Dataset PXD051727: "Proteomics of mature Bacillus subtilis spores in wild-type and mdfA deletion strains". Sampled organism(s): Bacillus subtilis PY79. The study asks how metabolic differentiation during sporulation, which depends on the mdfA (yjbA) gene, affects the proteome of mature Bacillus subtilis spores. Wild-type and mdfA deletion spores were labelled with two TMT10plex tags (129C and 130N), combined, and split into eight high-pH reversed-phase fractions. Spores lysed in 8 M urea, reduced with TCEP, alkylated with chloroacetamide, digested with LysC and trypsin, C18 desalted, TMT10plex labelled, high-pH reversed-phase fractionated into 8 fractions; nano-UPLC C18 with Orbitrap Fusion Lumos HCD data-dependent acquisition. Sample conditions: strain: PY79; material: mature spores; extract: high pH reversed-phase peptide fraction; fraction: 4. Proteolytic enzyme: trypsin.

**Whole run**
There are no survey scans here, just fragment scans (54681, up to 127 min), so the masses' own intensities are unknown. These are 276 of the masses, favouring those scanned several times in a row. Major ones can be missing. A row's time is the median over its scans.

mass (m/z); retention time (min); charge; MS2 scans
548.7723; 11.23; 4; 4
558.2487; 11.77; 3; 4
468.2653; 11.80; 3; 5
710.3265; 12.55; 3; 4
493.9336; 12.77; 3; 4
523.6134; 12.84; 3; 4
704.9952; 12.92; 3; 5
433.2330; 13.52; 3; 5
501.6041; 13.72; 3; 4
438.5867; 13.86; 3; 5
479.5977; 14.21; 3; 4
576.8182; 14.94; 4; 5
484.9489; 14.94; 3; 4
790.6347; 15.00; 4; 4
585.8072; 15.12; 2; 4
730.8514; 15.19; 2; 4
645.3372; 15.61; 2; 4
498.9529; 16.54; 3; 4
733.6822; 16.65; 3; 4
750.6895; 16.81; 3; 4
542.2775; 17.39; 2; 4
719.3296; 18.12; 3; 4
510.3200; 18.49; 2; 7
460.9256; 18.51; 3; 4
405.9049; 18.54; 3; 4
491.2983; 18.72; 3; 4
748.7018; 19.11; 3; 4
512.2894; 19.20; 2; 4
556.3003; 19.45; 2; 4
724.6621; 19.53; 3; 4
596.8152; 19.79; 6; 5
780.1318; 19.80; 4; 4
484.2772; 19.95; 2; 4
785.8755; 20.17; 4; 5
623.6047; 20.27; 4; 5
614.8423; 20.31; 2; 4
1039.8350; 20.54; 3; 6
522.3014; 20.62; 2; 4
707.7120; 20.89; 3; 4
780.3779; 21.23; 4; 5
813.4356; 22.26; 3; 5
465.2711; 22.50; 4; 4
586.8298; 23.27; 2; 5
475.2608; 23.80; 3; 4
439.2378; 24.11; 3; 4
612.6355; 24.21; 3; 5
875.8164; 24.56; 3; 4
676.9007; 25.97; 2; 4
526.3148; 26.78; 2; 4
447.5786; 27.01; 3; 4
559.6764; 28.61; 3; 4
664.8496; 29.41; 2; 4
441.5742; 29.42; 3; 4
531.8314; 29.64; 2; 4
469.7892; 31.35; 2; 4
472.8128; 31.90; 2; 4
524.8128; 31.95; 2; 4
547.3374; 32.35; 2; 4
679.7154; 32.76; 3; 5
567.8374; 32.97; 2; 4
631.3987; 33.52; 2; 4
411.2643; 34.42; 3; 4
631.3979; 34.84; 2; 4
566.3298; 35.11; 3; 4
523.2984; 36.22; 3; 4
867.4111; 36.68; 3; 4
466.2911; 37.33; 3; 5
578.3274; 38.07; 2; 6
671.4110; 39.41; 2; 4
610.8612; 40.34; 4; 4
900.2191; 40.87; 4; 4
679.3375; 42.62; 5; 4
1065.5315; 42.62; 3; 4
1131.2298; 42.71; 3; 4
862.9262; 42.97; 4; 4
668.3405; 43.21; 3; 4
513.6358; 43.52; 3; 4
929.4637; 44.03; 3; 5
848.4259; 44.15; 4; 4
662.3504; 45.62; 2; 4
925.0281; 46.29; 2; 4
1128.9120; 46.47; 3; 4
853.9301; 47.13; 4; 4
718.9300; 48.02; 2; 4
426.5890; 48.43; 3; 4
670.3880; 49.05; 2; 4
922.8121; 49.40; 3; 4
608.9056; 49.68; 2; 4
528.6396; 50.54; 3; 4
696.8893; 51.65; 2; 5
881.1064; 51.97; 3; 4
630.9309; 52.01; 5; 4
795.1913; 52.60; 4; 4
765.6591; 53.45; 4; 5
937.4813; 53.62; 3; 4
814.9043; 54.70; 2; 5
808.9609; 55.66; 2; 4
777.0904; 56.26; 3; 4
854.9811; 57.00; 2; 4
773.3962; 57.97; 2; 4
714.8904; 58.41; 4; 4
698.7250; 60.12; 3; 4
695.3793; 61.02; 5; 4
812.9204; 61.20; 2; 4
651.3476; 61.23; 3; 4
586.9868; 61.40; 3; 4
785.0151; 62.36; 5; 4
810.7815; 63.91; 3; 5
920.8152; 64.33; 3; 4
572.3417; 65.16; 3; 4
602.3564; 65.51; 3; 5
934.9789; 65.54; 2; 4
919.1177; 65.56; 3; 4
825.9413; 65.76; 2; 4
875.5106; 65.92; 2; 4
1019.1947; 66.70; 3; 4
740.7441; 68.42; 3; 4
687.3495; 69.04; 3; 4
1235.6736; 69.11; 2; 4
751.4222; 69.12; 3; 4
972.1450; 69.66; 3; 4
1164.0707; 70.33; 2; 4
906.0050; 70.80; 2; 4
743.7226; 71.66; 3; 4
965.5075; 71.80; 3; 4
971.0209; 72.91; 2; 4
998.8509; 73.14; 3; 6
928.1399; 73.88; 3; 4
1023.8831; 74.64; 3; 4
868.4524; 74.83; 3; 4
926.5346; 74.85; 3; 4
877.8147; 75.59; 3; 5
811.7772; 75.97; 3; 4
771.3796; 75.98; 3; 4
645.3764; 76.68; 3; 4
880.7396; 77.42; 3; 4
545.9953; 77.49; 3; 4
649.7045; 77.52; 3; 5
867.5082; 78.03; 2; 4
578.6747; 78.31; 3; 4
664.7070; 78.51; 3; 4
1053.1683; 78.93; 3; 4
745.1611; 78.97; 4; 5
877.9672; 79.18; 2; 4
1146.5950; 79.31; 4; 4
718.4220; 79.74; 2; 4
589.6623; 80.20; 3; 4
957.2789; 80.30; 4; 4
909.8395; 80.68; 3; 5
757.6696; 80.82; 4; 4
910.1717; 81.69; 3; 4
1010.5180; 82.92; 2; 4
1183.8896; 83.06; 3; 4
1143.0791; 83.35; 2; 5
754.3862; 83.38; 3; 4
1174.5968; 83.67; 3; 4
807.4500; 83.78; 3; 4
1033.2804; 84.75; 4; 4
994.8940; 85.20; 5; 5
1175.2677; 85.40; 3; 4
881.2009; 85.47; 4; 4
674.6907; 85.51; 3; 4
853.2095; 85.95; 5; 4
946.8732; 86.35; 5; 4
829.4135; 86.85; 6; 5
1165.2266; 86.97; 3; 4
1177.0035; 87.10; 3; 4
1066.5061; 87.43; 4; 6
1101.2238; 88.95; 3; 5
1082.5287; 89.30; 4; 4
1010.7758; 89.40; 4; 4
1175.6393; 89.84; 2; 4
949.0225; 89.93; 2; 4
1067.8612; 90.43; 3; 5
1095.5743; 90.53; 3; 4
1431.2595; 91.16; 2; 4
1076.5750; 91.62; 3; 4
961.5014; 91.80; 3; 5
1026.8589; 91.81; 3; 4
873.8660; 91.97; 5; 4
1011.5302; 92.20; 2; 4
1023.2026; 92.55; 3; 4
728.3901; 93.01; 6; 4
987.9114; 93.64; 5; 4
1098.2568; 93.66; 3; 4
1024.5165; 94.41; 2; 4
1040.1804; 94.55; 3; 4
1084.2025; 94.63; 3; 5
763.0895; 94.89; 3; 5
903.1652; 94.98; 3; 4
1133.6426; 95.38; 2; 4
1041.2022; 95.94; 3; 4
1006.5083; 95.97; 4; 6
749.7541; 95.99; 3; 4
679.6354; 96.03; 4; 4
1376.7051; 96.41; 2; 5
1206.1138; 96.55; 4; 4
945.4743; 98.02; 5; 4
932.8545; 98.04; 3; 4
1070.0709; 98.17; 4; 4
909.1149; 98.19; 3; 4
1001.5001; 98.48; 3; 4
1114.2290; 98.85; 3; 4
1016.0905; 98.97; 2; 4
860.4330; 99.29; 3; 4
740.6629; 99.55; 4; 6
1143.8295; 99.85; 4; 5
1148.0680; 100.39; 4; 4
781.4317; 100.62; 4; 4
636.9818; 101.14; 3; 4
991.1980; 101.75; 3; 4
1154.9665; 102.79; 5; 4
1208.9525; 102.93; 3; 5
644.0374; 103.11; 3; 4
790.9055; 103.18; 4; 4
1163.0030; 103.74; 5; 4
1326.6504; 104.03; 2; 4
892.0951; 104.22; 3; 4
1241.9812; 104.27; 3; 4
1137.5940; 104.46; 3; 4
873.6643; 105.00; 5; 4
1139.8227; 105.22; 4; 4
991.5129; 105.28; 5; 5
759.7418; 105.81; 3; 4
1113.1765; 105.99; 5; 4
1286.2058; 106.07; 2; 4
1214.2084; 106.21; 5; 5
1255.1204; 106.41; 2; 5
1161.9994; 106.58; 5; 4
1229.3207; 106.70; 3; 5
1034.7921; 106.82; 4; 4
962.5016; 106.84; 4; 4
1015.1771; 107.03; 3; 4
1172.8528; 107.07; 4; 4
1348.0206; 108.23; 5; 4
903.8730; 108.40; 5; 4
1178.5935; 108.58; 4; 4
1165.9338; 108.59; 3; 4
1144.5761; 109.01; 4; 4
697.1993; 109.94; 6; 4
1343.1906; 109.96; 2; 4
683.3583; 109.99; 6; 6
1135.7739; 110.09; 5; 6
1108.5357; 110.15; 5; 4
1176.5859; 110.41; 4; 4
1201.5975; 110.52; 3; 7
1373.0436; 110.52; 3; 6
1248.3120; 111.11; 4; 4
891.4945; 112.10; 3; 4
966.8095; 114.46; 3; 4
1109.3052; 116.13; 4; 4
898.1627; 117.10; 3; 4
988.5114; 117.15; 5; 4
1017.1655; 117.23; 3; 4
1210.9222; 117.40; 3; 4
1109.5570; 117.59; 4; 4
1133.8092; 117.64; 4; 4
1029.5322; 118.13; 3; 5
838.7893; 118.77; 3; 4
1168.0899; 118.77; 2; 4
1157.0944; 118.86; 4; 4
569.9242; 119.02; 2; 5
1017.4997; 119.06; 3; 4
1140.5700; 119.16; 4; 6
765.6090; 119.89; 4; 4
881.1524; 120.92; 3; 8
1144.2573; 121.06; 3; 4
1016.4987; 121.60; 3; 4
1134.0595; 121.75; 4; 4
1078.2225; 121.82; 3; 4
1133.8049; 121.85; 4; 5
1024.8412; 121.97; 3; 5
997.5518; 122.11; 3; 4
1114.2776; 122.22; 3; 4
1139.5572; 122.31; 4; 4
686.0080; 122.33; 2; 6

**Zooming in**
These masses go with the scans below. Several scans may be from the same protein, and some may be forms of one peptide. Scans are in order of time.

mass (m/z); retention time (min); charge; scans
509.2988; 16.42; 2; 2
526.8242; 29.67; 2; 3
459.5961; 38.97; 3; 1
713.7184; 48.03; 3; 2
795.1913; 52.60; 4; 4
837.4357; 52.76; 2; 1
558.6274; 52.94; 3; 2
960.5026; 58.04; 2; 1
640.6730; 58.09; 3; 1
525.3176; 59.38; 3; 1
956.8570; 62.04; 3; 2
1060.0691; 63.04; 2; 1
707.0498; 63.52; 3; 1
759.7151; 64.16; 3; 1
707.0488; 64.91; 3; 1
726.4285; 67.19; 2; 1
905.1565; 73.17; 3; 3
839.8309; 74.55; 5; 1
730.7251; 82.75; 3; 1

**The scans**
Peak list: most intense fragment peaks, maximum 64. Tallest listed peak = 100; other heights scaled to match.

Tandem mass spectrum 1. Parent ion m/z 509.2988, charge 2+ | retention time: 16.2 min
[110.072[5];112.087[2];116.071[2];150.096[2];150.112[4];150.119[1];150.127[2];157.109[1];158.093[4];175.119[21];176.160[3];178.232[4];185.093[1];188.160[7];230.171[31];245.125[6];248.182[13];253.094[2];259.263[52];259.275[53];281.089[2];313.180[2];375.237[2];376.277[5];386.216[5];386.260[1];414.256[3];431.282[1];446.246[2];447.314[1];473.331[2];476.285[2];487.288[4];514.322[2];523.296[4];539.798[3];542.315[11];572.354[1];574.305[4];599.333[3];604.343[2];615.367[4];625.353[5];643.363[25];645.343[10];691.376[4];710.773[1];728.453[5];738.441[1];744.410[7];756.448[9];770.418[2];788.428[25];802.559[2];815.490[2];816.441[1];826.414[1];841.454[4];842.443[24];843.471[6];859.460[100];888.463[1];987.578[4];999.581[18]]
Candidates, best first:
1) [+229.1629]-SEQAVVR (confidence 90%)
Source protein: Alanine--tRNA ligase (alaS, O34526)
Fragment assignments: 230.17 [tag ion], 175.12 [y1], 645.34 [b4], 744.41 [b5], 158.09 [y1-NH3], 574.31 [b3], 112.09 [immonium R-NH3], 446.25 [b2], 572.35 [y5], 157.11 [y1-H2O]

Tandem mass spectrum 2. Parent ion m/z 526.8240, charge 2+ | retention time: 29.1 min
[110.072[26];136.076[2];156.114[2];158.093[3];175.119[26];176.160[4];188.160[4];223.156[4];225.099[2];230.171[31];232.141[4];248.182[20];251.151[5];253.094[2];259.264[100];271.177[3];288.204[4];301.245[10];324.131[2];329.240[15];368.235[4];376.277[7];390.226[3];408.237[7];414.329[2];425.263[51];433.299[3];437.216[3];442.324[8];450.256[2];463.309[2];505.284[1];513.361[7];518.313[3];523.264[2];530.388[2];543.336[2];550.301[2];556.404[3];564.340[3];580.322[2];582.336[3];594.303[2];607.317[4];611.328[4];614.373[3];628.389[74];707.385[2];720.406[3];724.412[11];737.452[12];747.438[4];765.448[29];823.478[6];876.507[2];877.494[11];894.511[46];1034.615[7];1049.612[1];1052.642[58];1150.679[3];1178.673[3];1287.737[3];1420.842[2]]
Candidates, best first:
1) [+229.1629]-VIADHIR (confidence 99%)
Source protein: Alanine--tRNA ligase (alaS, O34526)
Fragment assignments: 628.39 [b4], 1052.64 [precursor], 425.26 [y3], 230.17 [tag ion], 765.45 [b5], 110.07 [immonium H], 175.12 [y1], 329.24 [b1], 737.45 [a5], 724.41 [y6], 301.25 [a1], 442.32 [b2], 513.36 [b3], 408.24 [y3-NH3], 251.15 [int. HI], 223.16 [int. HI-CO], 747.44 [b5-H2O], 288.20 [y2], 611.33 [y5], 437.22 [int. IADH], 158.09 [y1-NH3], 271.18 [y2-NH3], 518.31 [precursor-NH3 2+], 523.26 [y4-NH3], 253.09 [int. DH], 707.39 [y6-NH3], 324.13 [int. ADH], 594.30 [y5-NH3], 414.33 [a2], 225.10 [int. DH-CO]

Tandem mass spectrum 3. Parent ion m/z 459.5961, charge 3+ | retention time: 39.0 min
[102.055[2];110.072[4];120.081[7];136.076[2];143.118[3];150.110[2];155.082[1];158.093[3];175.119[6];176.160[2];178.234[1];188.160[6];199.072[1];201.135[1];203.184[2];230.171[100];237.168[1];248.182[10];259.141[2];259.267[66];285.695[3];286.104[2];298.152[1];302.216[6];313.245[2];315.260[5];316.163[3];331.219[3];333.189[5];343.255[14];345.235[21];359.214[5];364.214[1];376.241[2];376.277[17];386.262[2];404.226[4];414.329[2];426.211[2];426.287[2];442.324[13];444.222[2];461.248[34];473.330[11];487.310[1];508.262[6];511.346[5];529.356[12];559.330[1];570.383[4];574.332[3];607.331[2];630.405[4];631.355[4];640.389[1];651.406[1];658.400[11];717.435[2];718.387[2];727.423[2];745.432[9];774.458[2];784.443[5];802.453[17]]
Candidates, best first:
1) [+229.1629]-IVSESGIGAGTR isolated at M+1 (confidence 99%)
Source protein: Alanine--tRNA ligase (alaS, O34526)
Fragment assignments: 230.17 [tag ion], 461.25 [y5], 802.45 [b6], 343.26 [b1], 442.32 [b2], 529.36 [b3], 658.40 [b4], 745.43 [b5], 508.26 [y11-H2O 2+], 175.12 [y1], 784.44 [b6-H2O], 315.26 [a1], 511.35 [b3-H2O], 333.19 [y3], 404.23 [y4], 630.41 [a4], 631.36 [y7], 158.09 [y1-NH3], 316.16 [y3-NH3], 574.33 [y6], 718.39 [y8], 727.42 [b5-H2O], 102.06 [immonium E], 444.22 [y5-NH3], 774.46 [a6], 259.14 [y2-NH3], 717.44 [a5], 414.33 [a2], 640.39 [b4-H2O]

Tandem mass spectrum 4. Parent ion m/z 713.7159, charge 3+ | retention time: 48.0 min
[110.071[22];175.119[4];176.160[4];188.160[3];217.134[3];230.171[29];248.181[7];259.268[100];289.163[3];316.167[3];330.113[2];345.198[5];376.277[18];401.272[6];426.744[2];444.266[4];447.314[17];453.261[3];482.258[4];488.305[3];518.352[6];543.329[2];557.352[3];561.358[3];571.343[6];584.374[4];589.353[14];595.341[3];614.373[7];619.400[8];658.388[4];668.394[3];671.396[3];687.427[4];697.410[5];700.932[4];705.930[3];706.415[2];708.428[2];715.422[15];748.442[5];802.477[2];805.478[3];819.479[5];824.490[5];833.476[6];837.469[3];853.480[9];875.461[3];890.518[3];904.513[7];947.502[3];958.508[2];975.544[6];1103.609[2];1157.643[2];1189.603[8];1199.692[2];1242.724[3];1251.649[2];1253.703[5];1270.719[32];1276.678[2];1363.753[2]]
Candidates, best first:
1) [+229.1629]-DVLGTHVNQAGSLVTENR (confidence 99%)
Source protein: Alanine--tRNA ligase (alaS, O34526)
Fragment assignments: 230.17 [tag ion], 110.07 [immonium H], 715.42 [b5], 614.37 [b4], 697.41 [b5-H2O], 345.20 [b1], 444.27 [b2], 175.12 [y1], 687.43 [a5], 875.46 [y8], 557.35 [b3], 289.16 [y2], 426.74 [b6 2+]

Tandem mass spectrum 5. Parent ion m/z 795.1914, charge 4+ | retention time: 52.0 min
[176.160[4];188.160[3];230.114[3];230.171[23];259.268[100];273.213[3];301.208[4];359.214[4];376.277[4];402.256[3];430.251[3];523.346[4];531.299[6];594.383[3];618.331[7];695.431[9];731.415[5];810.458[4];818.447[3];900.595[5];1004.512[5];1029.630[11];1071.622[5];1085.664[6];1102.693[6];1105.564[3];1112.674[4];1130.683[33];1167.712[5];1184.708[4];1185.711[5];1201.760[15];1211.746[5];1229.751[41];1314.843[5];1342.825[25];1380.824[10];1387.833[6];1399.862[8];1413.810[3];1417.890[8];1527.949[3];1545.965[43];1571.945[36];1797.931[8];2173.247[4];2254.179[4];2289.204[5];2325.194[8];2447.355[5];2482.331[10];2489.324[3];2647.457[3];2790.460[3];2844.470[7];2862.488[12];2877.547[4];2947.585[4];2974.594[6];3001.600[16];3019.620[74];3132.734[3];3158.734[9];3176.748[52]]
Candidates, best first:
1) [+229.1629]-ATESISGETYGK[+229.1629]DNVK[+229.1629]DTAFK[+229.1629] (confidence 90%)
Source protein: Alanine--tRNA ligase (alaS, O34526)
Fragment assignments: 230.17 [tag ion], 1380.82 [y8], 695.43 [y4], 1797.93 [b13], 618.33 [b4], 531.30 [b3], 2447.36 [y16], 1167.71 [y6], 731.42 [b5], 1004.51 [b8], 810.46 [y5], 376.28 [y1], 301.21 [b1], 2877.55 [y20], 523.35 [y2], 402.26 [b2], 818.45 [b6], 273.21 [a1], 594.38 [y3], 2647.46 [y18], 1105.56 [b9]

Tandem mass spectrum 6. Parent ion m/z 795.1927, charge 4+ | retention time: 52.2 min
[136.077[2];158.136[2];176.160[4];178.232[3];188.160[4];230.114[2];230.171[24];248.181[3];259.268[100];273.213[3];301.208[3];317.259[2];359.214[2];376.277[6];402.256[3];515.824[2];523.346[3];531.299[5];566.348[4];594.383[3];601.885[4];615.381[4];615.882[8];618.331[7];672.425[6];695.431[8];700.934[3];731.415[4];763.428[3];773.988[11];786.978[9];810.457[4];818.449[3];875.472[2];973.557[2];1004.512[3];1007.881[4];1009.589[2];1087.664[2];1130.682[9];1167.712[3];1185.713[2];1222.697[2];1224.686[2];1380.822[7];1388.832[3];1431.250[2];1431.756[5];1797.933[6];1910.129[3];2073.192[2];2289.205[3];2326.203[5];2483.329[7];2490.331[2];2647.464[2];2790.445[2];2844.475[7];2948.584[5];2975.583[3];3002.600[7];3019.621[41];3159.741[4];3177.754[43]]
Same precursor as scan 5 and at about the same time. Shared peaks include scan 5's y1, y2, y3, y4, y5, y6, y8 and y18.
Candidates, best first:
1) [+229.1629]-ATESISGETYGK[+229.1629]DNVK[+229.1629]DTAFK[+229.1629] (confidence 99%)
Source protein: Alanine--tRNA ligase (alaS, O34526)
Fragment assignments: 3177.75 [precursor], 230.17 [tag ion], 695.43 [y4], 1380.82 [y8], 2483.33 [b17], 618.33 [b4], 376.28 [y1], 1797.93 [b13], 531.30 [b3], 731.42 [b5], 810.46 [y5], 273.21 [a1], 1004.51 [b8], 523.35 [y2], 301.21 [b1], 1910.13 [y11], 402.26 [b2], 594.38 [y3], 1167.71 [y6], 818.45 [b6], 2647.46 [y18], 2073.19 [y12], 875.47 [b7], 136.08 [immonium Y]

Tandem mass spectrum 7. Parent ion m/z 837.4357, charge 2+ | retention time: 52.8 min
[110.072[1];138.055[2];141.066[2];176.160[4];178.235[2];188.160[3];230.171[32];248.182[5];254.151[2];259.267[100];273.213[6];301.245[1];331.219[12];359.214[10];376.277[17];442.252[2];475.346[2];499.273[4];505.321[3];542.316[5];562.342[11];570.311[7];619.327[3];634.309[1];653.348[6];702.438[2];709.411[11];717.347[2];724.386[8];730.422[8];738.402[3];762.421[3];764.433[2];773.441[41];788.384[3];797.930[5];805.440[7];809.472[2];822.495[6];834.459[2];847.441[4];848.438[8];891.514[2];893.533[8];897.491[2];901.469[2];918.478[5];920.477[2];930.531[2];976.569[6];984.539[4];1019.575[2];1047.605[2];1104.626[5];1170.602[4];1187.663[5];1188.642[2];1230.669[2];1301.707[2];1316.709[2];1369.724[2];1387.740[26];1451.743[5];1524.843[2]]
Candidates, best first:
1) [+229.1629]-EM[+15.9949]GAM[+15.9949]ALFGEK[+229.1629] (confidence 99%)
Source protein: Alanine--tRNA ligase (alaS, O34526)
Fragment assignments: 230.17 [tag ion], 376.28 [y1], 331.22 [a1], 709.41 [y4], 562.34 [y3], 359.21 [b1], 893.53 [y6], 805.44 [precursor-CH4SO 2+], 570.31 [b4-CH4SO], 822.50 [y5], 976.57 [y7-CH4SO], 1104.63 [y9-CH4SO], 499.27 [b3-CH4SO], 788.38 [b6-CH4SO], 505.32 [y2], 442.25 [b2-CH4SO], 717.35 [b5-CH4SO], 901.47 [b7-CH4SO], 1047.61 [y8-CH4SO], 634.31 [b4]

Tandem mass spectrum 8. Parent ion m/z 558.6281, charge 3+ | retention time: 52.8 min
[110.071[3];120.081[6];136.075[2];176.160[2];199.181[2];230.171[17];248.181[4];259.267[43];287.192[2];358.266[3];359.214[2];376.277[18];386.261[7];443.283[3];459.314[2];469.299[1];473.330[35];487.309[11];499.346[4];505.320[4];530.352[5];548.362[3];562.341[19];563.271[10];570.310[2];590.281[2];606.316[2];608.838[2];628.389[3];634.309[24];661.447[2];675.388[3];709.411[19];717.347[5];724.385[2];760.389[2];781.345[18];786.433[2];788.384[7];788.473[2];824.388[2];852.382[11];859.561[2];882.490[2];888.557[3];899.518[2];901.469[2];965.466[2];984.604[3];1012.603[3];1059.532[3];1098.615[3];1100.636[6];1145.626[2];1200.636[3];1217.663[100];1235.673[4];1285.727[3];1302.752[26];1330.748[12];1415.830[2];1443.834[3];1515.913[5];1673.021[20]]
The same neutral mass as scan 7, in a different charge state and at about the same time. Shared peaks include scan 7's b1, b4, y1, y2, y3 and y4.
Candidates, best first:
1) [+229.1629]-EM[+15.9949]GAM[+15.9949]ALFGEK[+229.1629] (confidence 99%)
Source protein: Alanine--tRNA ligase (alaS, O34526)
Fragment assignments: 634.31 [b4], 562.34 [y3], 709.41 [y4], 376.28 [y1], 781.35 [b5], 230.17 [tag ion], 487.31 [y2-H2O], 852.38 [b6], 563.27 [b3], 788.38 [b6-CH4SO], 120.08 [immonium F], 717.35 [b5-CH4SO], 505.32 [y2], 358.27 [y1-H2O], 824.39 [a6], 570.31 [b4-CH4SO], 965.47 [b7], 901.47 [b7-CH4SO], 359.21 [b1], 606.32 [a4]

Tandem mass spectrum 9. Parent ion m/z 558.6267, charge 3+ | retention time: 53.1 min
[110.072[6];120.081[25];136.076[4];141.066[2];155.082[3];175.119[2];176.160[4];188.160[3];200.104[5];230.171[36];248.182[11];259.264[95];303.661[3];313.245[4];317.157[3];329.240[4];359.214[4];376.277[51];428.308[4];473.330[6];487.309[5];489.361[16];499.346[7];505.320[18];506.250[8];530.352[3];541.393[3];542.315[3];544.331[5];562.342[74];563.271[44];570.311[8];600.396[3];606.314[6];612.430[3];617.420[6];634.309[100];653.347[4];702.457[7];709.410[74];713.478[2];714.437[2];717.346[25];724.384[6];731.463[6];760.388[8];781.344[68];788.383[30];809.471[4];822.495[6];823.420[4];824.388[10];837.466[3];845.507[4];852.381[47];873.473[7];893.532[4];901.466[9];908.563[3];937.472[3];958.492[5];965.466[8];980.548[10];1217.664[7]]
Same neutral mass as scan 7, in a different charge state and at about the same time. Recurring here: that scan's b1, b4, y1, y2, y3, y4, y5 and y6.
Candidates, best first:
1) [+229.1629]-EM[+15.9949]GAM[+15.9949]ALFGEK[+229.1629] (confidence 99%)
Source protein: Alanine--tRNA ligase (alaS, O34526)
Fragment assignments: 634.31 [b4], 562.34 [y3], 709.41 [y4], 781.34 [b5], 376.28 [y1], 852.38 [b6], 563.27 [b3], 230.17 [tag ion], 788.38 [b6-CH4SO], 717.35 [b5-CH4SO], 120.08 [immonium F], 505.32 [y2], 824.39 [a6], 901.47 [b7-CH4SO], 506.25 [b2], 570.31 [b4-CH4SO], 965.47 [b7], 606.31 [a4], 822.50 [y5], 544.33 [y3-H2O], 487.31 [y2-H2O], 893.53 [y6], 359.21 [b1], 937.47 [a7]

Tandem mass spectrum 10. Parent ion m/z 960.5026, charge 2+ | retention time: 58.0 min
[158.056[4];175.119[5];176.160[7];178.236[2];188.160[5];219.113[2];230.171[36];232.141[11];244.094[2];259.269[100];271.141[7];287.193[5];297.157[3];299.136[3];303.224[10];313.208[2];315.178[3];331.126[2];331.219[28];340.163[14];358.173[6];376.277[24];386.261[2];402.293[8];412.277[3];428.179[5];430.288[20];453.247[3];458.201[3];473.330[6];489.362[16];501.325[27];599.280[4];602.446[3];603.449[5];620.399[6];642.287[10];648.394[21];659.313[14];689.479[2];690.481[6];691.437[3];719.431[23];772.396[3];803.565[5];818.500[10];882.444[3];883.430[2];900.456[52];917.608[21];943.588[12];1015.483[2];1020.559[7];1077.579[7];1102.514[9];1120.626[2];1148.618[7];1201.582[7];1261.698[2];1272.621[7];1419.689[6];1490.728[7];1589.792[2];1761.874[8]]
Candidates, best first:
1) [+229.1629]-TVAFAVSDGALPSNEGR (confidence 99%)
Source protein: Alanine--tRNA ligase (alaS, O34526)
Fragment assignments: 900.46 [y9], 230.17 [tag ion], 331.22 [b1], 501.33 [b3], 719.43 [b5], 648.39 [b4], 430.29 [b2], 659.31 [y6], 232.14 [y2], 818.50 [b6], 303.22 [a1], 642.29 [y6-NH3], 1102.51 [y11], 402.29 [a2], 1490.73 [y15], 1148.62 [b10], 1272.62 [y13], 1077.58 [b9], 1201.58 [y12], 1020.56 [b8], 620.40 [a4], 473.33 [a3], 1419.69 [y14], 428.18 [int. PSNE], 175.12 [y1], 299.14 [int. PSN], 412.28 [b2-H2O], 882.44 [y9-H2O], 458.20 [y4-NH3], 772.40 [y7], 691.44 [a5], 1015.48 [y10], 244.09 [int. NE], 219.11 [int. AF], 883.43 [y9-NH3], 1589.79 [y16], 1261.70 [b11], 331.13 [int. SNE], 1120.63 [a10]

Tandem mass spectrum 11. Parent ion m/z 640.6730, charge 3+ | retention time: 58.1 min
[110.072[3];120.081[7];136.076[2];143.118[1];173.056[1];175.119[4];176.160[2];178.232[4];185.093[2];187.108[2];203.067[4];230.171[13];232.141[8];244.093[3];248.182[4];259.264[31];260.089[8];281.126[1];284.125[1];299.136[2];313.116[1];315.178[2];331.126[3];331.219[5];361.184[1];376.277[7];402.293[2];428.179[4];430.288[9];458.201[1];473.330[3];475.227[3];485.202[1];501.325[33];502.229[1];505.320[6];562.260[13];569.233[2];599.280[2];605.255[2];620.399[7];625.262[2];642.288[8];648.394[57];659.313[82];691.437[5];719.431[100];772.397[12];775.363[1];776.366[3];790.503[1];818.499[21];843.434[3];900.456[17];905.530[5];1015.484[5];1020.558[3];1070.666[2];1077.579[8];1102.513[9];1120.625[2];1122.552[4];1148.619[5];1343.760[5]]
Same neutral mass as scan 10, in a different charge state and at about the same time. The peaks in common include scan 10's b10, y1, y2, y6, y7, y9, y10 and y11.
Candidates, best first:
1) [+229.1629]-TVAFAVSDGALPSNEGR (confidence 99%)
Source protein: Alanine--tRNA ligase (alaS, O34526)
Fragment assignments: 719.43 [b5], 659.31 [y6], 648.39 [b4], 501.33 [b3], 818.50 [b6], 900.46 [y9], 230.17 [tag ion], 562.26 [y5], 772.40 [y7], 430.29 [b2], 1102.51 [y11], 260.09 [int. SDG], 642.29 [y6-NH3], 232.14 [y2], 1077.58 [b9], 620.40 [a4], 120.08 [immonium F], 1015.48 [y10], 691.44 [a5], 1148.62 [b10], 331.22 [b1], 905.53 [b7], 203.07 [int. SD], 175.12 [y1], 428.18 [int. PSNE], 331.13 [int. SNE], 1020.56 [b8], 843.43 [y8], 244.09 [int. NE], 475.23 [y4], 473.33 [a3], 1120.63 [a10], 299.14 [int. PSN], 185.09 [int. PS], 402.29 [a2], 187.11 [int. VS], 281.13 [int. PSN-H2O], 458.20 [y4-NH3], 173.06 [int. DG], 790.50 [a6], 485.20 [int. PSNEG], 361.18 [y3], 313.12 [int. SNE-H2O]

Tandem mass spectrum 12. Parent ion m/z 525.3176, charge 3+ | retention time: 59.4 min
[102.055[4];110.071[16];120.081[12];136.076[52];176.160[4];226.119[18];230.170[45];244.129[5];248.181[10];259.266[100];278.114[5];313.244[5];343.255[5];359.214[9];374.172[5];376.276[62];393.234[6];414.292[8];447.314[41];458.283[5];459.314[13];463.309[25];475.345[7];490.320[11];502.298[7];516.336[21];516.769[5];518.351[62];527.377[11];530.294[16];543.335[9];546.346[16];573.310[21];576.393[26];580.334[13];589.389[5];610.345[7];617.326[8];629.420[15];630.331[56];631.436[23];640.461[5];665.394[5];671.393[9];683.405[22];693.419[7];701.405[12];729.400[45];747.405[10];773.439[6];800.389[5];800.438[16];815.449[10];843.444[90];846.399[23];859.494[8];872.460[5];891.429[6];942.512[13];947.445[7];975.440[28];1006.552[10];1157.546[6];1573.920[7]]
Candidates, best first:
1) [+229.1629]-EVDGVNVLAAK[+229.1629] isolated at M+1 (confidence 99%)
Source protein: Alanine--tRNA ligase (alaS, O34526)
Fragment assignments: 843.44 [b6], 518.35 [y3], 376.28 [y1], 630.33 [b4], 729.40 [b5], 230.17 [tag ion], 447.31 [y2], 631.44 [y4], 573.31 [b3], 942.51 [b7], 701.41 [a5], 815.45 [a6], 359.21 [b1], 458.28 [b2], 102.06 [immonium E]

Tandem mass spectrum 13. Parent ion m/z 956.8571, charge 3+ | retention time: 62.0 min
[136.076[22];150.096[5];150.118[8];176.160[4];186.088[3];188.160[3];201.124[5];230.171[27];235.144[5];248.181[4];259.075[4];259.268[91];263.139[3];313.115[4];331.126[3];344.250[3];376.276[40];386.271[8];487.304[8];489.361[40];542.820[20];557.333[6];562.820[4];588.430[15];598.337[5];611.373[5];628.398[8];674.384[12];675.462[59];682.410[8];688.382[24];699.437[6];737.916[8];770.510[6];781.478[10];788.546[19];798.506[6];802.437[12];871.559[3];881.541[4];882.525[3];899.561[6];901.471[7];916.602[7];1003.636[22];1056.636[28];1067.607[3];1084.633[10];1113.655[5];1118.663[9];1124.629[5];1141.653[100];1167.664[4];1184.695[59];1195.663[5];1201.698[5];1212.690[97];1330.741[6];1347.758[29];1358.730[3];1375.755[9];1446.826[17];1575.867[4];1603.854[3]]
Candidates, best first:
1) [+229.1629]-RIEAVTGQGAYVEM[+15.9949]N[+0.9840]SQISVLK[+229.1629] (confidence 90%)
Source protein: Alanine--tRNA ligase (alaS, O34526)
Fragment assignments: 1141.65 [b9], 1212.69 [b10], 675.46 [y4], 1184.70 [a10], 489.36 [y2], 376.28 [y1], 1347.76 [a11], 1056.64 [a8], 230.17 [tag ion], 688.38 [b11 2+], 136.08 [immonium Y], 1003.64 [y7], 542.82 [b8 2+], 788.55 [y5], 588.43 [y3], 802.44 [b13 2+], 781.48 [b5-NH3], 1084.63 [b8], 1118.66 [y8], 1375.76 [b11], 628.40 [b3], 682.41 [b4-NH3], 737.92 [b12 2+], 386.27 [b1], 916.60 [y6], 798.51 [b5], 1330.74 [y10-CH4SO], 699.44 [b4], 770.51 [a5], 899.56 [b6], 235.14 [int. YV-CO], 201.12 [int. VT], 1113.66 [a9], 1195.66 [b10-NH3], 1124.63 [b9-NH3], 611.37 [b3-NH3], 1201.70 [y9-CH4SO], 598.34 [b10-NH3 2+], 1575.87 [a13], 562.82 [b9-NH3 2+], 313.12 [int. N[+0.9840]SQ-H2O], 881.54 [b6-H2O], 263.14 [int. YV], 882.53 [b6-NH3], 1067.61 [b8-NH3], 186.09 [int. GQ], 1358.73 [b11-NH3], 871.56 [a6], 331.13 [int. N[+0.9840]SQ], 1603.85 [b13]

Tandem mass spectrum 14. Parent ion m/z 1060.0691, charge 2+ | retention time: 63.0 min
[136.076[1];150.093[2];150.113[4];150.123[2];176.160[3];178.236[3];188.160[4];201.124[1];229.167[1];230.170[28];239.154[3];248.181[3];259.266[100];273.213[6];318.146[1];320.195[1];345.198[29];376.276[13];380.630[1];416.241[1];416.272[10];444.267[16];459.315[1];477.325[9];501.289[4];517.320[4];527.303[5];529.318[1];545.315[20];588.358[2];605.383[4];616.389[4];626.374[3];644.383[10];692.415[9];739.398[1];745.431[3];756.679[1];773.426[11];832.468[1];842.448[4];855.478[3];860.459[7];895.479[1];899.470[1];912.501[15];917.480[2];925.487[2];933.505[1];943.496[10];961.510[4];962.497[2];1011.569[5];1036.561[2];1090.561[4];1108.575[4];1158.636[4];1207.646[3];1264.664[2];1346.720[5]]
Candidates, best first:
1) [+229.1629]-DVTVESTFVGYSQTK[+229.1629] (confidence 99%)
Source protein: Alanine--tRNA ligase (alaS, O34526)
Fragment assignments: 345.20 [b1], 230.17 [tag ion], 545.32 [b3], 444.27 [b2], 912.50 [y6], 376.28 [y1], 773.43 [b5], 644.38 [b4], 943.50 [b7-H2O], 416.27 [a2], 477.33 [y2], 692.42 [y4], 860.46 [b6], 1346.72 [y10], 527.30 [b3-H2O], 1011.57 [y7], 517.32 [a3], 1090.56 [b8-H2O], 1108.58 [b8], 961.51 [b7], 616.39 [a4], 1158.64 [y8], 605.38 [y3], 842.45 [b6-H2O], 855.48 [y5], 745.43 [a5], 1207.65 [b9], 626.37 [b4-H2O], 588.36 [y3-NH3], 1264.66 [b10], 933.51 [a7], 136.08 [immonium Y], 832.47 [a6], 895.48 [y6-NH3], 201.12 [int. VT], 459.32 [y2-H2O]

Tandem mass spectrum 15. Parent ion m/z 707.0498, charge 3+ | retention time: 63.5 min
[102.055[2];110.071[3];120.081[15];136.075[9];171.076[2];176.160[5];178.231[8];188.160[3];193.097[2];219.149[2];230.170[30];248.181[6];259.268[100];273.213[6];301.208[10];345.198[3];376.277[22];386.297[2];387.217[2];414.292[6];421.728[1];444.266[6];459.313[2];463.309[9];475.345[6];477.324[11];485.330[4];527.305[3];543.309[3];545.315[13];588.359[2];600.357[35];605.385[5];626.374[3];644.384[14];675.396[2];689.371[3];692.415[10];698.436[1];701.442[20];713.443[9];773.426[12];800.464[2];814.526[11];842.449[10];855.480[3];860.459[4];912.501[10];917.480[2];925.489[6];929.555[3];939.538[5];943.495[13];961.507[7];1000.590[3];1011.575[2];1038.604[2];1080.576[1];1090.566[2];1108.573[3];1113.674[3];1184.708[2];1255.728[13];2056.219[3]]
The same neutral mass as scan 14, at another charge and at about the same time. Recurring here: scan 14's b8, y1, y2, y3, y4, y5, y6 and y7.
Candidates, best first:
1) [+229.1629]-DVTVESTFVGYSQTK[+229.1629] (confidence 99%)
Source protein: Alanine--tRNA ligase (alaS, O34526)
Fragment assignments: 230.17 [tag ion], 376.28 [y1], 120.08 [immonium F], 644.38 [b4], 943.50 [b7-H2O], 545.32 [b3], 773.43 [b5], 477.32 [y2], 692.42 [y4], 912.50 [y6], 842.45 [b6-H2O], 136.08 [immonium Y], 961.51 [b7], 444.27 [b2], 605.39 [y3], 860.46 [b6], 626.37 [b4-H2O], 527.31 [b3-H2O], 855.48 [y5], 1108.57 [b8], 345.20 [b1], 1090.57 [b8-H2O], 1011.58 [y7], 588.36 [y3-NH3], 102.06 [immonium E], 459.31 [y2-H2O], 1080.58 [a8]
Another precursor seems to contribute: [+229.1629]-ALADLPEVK[+229.1629] [z=2] - 414.29 [b2], 475.35 [y2], 485.33 [b3], 600.36 [b4], 701.44 [y4], 713.44 [b5], 814.53 [y5], 929.56 [y6], 939.54 [b7], 1000.59 [y7], 1038.60 [b8], 1113.67 [y8]

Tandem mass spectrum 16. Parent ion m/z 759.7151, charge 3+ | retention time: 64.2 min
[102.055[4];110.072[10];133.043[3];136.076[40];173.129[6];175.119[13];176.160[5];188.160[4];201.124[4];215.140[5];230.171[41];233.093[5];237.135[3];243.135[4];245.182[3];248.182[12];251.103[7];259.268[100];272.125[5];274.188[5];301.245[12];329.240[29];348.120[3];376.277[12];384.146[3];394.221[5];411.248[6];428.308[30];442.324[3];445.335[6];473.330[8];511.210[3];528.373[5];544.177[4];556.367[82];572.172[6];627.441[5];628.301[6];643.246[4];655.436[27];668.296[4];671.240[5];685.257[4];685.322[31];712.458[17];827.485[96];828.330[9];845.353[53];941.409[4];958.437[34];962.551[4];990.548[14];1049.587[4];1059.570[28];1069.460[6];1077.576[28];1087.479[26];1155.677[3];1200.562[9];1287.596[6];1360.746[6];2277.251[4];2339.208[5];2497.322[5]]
Candidates, best first:
1) [+229.1629]-VVQVGDYSLELC[+57.0215]GGC[+57.0215]HVR (confidence 99%)
Source protein: Alanine--tRNA ligase (alaS, O34526)
Fragment assignments: 827.49 [b6], 556.37 [b3], 845.35 [y7], 230.17 [tag ion], 136.08 [immonium Y], 958.44 [y8], 685.32 [y6], 428.31 [b2], 329.24 [b1], 1059.57 [b8-H2O], 1077.58 [b8], 655.44 [b4], 1087.48 [y9], 712.46 [b5], 990.55 [b7], 175.12 [y1], 301.25 [a1], 110.07 [immonium H], 828.33 [y7-NH3], 1200.56 [y10], 251.10 [int. YS], 173.13 [int. SL-CO], 1069.46 [y9-H2O], 411.25 [y3], 628.30 [y5], 1287.60 [y11], 215.14 [int. LE-CO], 394.22 [y3-NH3], 233.09 [int. YS-H2O], 528.37 [a3], 627.44 [a4], 272.13 [int. VGD], 274.19 [y2], 962.55 [a7], 668.30 [y6-NH3], 1049.59 [a8], 243.14 [int. LE], 941.41 [y8-NH3], 201.12 [int. SL], 102.06 [immonium E], 133.04 [immonium C(cam)], 237.14 [int. HV]

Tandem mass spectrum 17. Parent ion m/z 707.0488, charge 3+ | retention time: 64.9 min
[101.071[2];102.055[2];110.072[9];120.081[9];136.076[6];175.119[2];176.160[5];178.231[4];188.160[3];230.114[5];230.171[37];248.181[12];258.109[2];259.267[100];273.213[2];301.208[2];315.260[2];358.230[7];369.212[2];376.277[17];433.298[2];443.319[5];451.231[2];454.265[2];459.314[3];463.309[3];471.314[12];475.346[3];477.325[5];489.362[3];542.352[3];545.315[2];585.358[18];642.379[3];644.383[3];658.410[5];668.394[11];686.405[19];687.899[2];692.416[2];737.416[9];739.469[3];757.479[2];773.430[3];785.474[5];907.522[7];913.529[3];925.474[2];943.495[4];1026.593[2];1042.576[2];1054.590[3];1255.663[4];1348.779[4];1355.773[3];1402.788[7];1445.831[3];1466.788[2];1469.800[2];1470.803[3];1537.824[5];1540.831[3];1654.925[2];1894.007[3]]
Same neutral mass as scan 14, in a different charge state, but 2 min later. Shared peaks include that scan's b3, b4, b5, y1, y2 and y4.
Candidates, best first:
1) [+229.1629]-DVTVESTFVGYSQTK[+229.1629] (confidence 90%)
Source protein: Alanine--tRNA ligase (alaS, O34526)
Fragment assignments: 230.17 [tag ion], 376.28 [y1], 120.08 [immonium F], 136.08 [immonium Y], 477.33 [y2], 943.50 [b7-H2O], 644.38 [b4], 773.43 [b5], 459.31 [y2-H2O], 101.07 [immonium Q], 545.32 [b3], 692.42 [y4], 102.06 [immonium E]

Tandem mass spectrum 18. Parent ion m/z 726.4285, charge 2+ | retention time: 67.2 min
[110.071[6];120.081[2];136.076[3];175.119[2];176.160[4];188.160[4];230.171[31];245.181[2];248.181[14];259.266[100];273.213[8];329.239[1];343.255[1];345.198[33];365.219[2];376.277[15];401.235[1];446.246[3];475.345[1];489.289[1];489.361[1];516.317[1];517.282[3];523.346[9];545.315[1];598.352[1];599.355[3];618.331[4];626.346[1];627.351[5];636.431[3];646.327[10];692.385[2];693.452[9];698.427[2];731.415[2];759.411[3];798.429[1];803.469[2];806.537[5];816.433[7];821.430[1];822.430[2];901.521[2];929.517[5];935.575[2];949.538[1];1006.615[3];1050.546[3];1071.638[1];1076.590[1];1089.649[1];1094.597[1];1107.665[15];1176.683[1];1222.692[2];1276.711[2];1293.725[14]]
Candidates, best first:
1) [+229.1629]-N[+0.9840]TAEIGLFK[+229.1629] (confidence 99%)
Source protein: Alanine--tRNA ligase (alaS, O34526)
Fragment assignments: 345.20 [b1], 230.17 [tag ion], 1107.67 [y8], 376.28 [y1], 646.33 [b4], 693.45 [y4], 523.35 [y2], 816.43 [b6], 806.54 [y5], 929.52 [b7], 618.33 [a4], 517.28 [b3], 446.25 [b2], 759.41 [b5], 1006.62 [y7], 636.43 [y3], 901.52 [a7], 120.08 [immonium F], 935.58 [y6], 731.42 [a5], 798.43 [b6-H2O], 1076.59 [b8], 1089.65 [y8-H2O], 489.29 [a3]

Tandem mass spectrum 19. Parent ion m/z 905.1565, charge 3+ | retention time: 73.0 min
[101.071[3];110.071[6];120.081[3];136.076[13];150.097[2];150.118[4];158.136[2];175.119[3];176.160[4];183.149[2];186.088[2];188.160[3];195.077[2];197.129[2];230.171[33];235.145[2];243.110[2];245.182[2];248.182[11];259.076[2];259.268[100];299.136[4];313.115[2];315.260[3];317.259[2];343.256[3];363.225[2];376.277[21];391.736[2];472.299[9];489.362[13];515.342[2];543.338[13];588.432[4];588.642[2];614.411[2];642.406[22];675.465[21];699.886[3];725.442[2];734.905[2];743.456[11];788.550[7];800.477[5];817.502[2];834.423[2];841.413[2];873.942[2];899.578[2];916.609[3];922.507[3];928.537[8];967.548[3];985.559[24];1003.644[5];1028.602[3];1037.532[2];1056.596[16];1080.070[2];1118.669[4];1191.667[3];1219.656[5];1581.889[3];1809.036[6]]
Candidates, best first:
1) [+229.1629]-IEAVTGQGAYVEM[+15.9949]N[+0.9840]SQISVLK[+229.1629] isolated at M+1 (confidence 90%)
Source protein: Alanine--tRNA ligase (alaS, O34526)
Fragment assignments: 230.17 [tag ion], 985.56 [b8], 642.41 [b4], 675.47 [y4], 376.28 [y1], 1056.60 [b9], 136.08 [immonium Y], 543.34 [b3], 489.36 [y2], 743.46 [b5], 472.30 [b2], 928.54 [b7], 788.55 [y5], 800.48 [b6], 1219.66 [b10], 1003.64 [y7], 1118.67 [y8], 588.43 [y3], 343.26 [b1], 916.61 [y6], 967.55 [b8-H2O], 315.26 [a1], 1028.60 [a9], 1191.67 [a10], 101.07 [immonium Q], 245.18 [y2 2+], 515.34 [a3], 186.09 [int. GQ], 614.41 [a4], 899.58 [y6-NH3], 725.44 [b5-H2O], 243.11 [int. GQG]

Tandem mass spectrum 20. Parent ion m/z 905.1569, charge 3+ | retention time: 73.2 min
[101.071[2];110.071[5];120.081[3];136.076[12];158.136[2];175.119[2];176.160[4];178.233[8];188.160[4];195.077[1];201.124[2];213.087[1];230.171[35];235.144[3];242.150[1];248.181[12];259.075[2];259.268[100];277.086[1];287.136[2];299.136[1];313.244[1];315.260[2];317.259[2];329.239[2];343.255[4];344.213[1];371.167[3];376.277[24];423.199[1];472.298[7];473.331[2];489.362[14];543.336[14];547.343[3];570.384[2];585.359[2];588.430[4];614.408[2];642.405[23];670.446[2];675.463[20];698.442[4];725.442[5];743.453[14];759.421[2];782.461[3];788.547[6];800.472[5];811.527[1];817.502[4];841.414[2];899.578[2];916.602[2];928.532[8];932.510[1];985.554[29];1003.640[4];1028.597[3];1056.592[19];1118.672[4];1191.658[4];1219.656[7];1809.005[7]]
Candidates, best first:
1) [+229.1629]-IEAVTGQGAYVEM[+15.9949]N[+0.9840]SQISVLK[+229.1629] isolated at M+1 (confidence 90%)
Source protein: Alanine--tRNA ligase (alaS, O34526)
Fragment assignments: 230.17 [tag ion], 985.55 [b8], 376.28 [y1], 642.41 [b4], 675.46 [y4], 1056.59 [b9], 489.36 [y2], 543.34 [b3], 743.45 [b5], 136.08 [immonium Y], 928.53 [b7], 472.30 [b2], 1219.66 [b10], 788.55 [y5], 800.47 [b6], 725.44 [b5-H2O], 1003.64 [y7], 1118.67 [y8], 343.26 [b1], 588.43 [y3], 1191.66 [a10], 782.46 [b6-H2O], 1028.60 [a9], 315.26 [a1], 916.60 [y6], 614.41 [a4], 287.14 [int. TGQ], 259.08 [int. EM[+15.9949]-H2O], 101.07 [immonium Q], 899.58 [y6-NH3], 201.12 [int. VT], 277.09 [int. EM[+15.9949]], 242.15 [int. QI]

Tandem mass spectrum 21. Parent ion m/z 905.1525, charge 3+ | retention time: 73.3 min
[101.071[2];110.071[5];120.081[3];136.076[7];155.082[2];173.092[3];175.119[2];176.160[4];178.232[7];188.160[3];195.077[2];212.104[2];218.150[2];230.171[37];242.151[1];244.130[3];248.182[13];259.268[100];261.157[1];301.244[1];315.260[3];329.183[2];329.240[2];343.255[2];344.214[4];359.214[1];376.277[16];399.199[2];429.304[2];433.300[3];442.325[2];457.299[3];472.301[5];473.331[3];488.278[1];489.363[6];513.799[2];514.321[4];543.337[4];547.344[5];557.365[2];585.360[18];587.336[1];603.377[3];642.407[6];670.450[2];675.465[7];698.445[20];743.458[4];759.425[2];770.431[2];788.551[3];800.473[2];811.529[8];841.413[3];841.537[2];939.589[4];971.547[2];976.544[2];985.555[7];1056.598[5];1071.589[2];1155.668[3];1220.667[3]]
Candidates, best first:
1) [+229.1629]-IEAVTGQGAYVEM[+15.9949]N[+0.9840]SQISVLK[+229.1629] isolated at M+1 (confidence 55%)
2) [+229.1629]-IEAVTGQGAYVEM[+15.9949]N[+0.9840]SQ[+0.9840]ISVLK[+229.1629] (confidence 20%)
3) [+229.1629]-IEAVTGQGAYVEM[+15.9949]NSQ[+0.9840]ISVLK[+229.1629] isolated at M+1 (confidence 10%)
Source protein: Alanine--tRNA ligase (alaS, O34526)
Fragment assignments, taking the likeliest candidate: 230.17 [tag ion], 376.28 [y1], 985.56 [b8], 675.47 [y4], 136.08 [immonium Y], 489.36 [y2], 642.41 [b4], 472.30 [b2], 1056.60 [b9], 743.46 [b5], 543.34 [b3], 315.26 [a1], 788.55 [y5], 343.26 [b1], 101.07 [immonium Q], 329.18 [int. SQI], 800.47 [b6]

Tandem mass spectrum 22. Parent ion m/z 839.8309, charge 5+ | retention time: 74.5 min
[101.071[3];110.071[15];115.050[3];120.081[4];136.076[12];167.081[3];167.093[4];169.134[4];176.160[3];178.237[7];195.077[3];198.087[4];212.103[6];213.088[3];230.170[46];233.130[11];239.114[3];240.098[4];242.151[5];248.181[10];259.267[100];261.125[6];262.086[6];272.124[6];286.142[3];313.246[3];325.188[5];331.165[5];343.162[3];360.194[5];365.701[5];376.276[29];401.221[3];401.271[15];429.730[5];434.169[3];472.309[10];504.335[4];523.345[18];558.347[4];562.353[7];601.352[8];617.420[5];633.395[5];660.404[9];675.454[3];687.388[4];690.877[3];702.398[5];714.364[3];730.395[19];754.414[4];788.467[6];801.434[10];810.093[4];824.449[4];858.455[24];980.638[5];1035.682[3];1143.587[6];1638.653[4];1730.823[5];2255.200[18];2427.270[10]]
Candidates, best first:
1) [+229.1629]-TNDIENVGK[+229.1629]TARHHTFFEM[+15.9949]LGN[+0.9840]FSIGDYFK[+229.1629] isolated at M+2 (confidence 20%)
2) [+229.1629]-TN[+0.9840]DIENVGK[+229.1629]TARHHTFFEM[+15.9949]LGNFSIGDYFK[+229.1629] isolated at M+2 (confidence 15%)
3) [+229.1629]-TNDIEN[+0.9840]VGK[+229.1629]TARHHTFFEM[+15.9949]LGNFSIGDYFK[+229.1629] isolated at M+2 (confidence 15%)
4) [+229.1629]-TNDIENVGK[+229.1629]TARHHTFFEM[+15.9949]LGNFSIGDYFK[+229.1629] isolated at M+3 (confidence 10%)
Source protein: Alanine--tRNA ligase (alaS, O34526), if the peptide is right
Fragment assignments, taking the likeliest candidate: 230.17 [tag ion], 376.28 [y1], 858.46 [y5], 523.35 [y2], 110.07 [immonium H], 136.08 [immonium Y], 801.43 [y4], 429.73 [y5 2+], 120.08 [immonium F], 343.16 [int. NDI], 401.22 [y4 2+], 286.14 [int. LGN[+0.9840]]

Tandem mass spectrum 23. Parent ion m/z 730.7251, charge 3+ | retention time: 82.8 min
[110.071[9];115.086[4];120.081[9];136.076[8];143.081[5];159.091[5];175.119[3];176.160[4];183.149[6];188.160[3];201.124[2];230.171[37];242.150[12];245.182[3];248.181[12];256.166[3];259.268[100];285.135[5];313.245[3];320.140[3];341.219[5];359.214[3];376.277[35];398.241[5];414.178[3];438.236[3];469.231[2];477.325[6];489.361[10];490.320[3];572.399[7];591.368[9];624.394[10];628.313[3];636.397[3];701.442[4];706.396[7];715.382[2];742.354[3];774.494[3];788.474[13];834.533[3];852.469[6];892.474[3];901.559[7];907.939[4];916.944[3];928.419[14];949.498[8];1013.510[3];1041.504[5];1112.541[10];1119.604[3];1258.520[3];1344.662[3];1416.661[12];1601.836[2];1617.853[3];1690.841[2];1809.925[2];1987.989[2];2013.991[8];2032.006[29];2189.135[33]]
Candidates, best first:
1) FHETLNEGLAILSEM[+15.9949]IK[+229.1629] (confidence 99%)
Source protein: Alanine--tRNA ligase (alaS, O34526)
Fragment assignments: 230.17 [tag ion], 376.28 [y1], 928.42 [b8], 788.47 [y5-CH4SO], 242.15 [int. GLA], 1112.54 [b10], 489.36 [y2], 110.07 [immonium H], 120.08 [immonium F], 572.40 [y3-CH4SO], 901.56 [y6-CH4SO], 852.47 [y5], 1041.50 [b9], 285.14 [b2], 701.44 [y4-CH4SO], 636.40 [y3], 414.18 [b3], 245.18 [y2 2+], 742.35 [b6], 1013.51 [a9], 628.31 [b5]

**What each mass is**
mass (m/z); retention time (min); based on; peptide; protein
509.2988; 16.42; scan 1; [+229.1629]-SEQAVVR; alaS
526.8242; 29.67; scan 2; [+229.1629]-VIADHIR; alaS
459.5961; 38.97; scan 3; [+229.1629]-IVSESGIGAGTR isolated at M+1; alaS
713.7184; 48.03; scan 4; [+229.1629]-DVLGTHVNQAGSLVTENR; alaS
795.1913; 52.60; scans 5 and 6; [+229.1629]-ATESISGETYGK[+229.1629]DNVK[+229.1629]DTAFK[+229.1629]; alaS
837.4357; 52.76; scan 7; [+229.1629]-EM[+15.9949]GAM[+15.9949]ALFGEK[+229.1629]; alaS
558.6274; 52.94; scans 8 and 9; [+229.1629]-EM[+15.9949]GAM[+15.9949]ALFGEK[+229.1629]; alaS
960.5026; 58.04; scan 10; [+229.1629]-TVAFAVSDGALPSNEGR; alaS
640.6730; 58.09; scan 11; [+229.1629]-TVAFAVSDGALPSNEGR; alaS
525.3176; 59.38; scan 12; [+229.1629]-EVDGVNVLAAK[+229.1629] isolated at M+1; alaS
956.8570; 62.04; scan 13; [+229.1629]-RIEAVTGQGAYVEM[+15.9949]N[+0.9840]SQISVLK[+229.1629]; alaS
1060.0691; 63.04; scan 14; [+229.1629]-DVTVESTFVGYSQTK[+229.1629]; alaS
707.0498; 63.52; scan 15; [+229.1629]-DVTVESTFVGYSQTK[+229.1629]; alaS
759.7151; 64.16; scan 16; [+229.1629]-VVQVGDYSLELC[+57.0215]GGC[+57.0215]HVR; alaS
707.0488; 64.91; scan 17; [+229.1629]-DVTVESTFVGYSQTK[+229.1629]; alaS
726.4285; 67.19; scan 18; [+229.1629]-N[+0.9840]TAEIGLFK[+229.1629]; alaS
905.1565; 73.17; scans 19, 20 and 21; [+229.1629]-IEAVTGQGAYVEM[+15.9949]N[+0.9840]SQISVLK[+229.1629] isolated at M+1; alaS
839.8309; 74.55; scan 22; [+229.1629]-TNDIENVGK[+229.1629]TARHHTFFEM[+15.9949]LGN[+0.9840]FSIGDYFK[+229.1629] isolated at M+2 (only a guess); alaS, if the peptide is right
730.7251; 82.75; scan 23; FHETLNEGLAILSEM[+15.9949]IK[+229.1629]; alaS

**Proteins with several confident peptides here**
- Scans 1, 2, 3, 4, 5, 6, 7, 8, 9, 10, 11, 12, 13, 14, 15, 16, 17, 18, 19, 20, 21 and 23: 14 peptides of Alanine--tRNA ligase (alaS, O34526). These scans cover residues 256-300, 361-377, 452-466, 515-521, 578-595, 640-650, 657-717 and 769-779 of its 878 residues. Scan 22 may belong here too.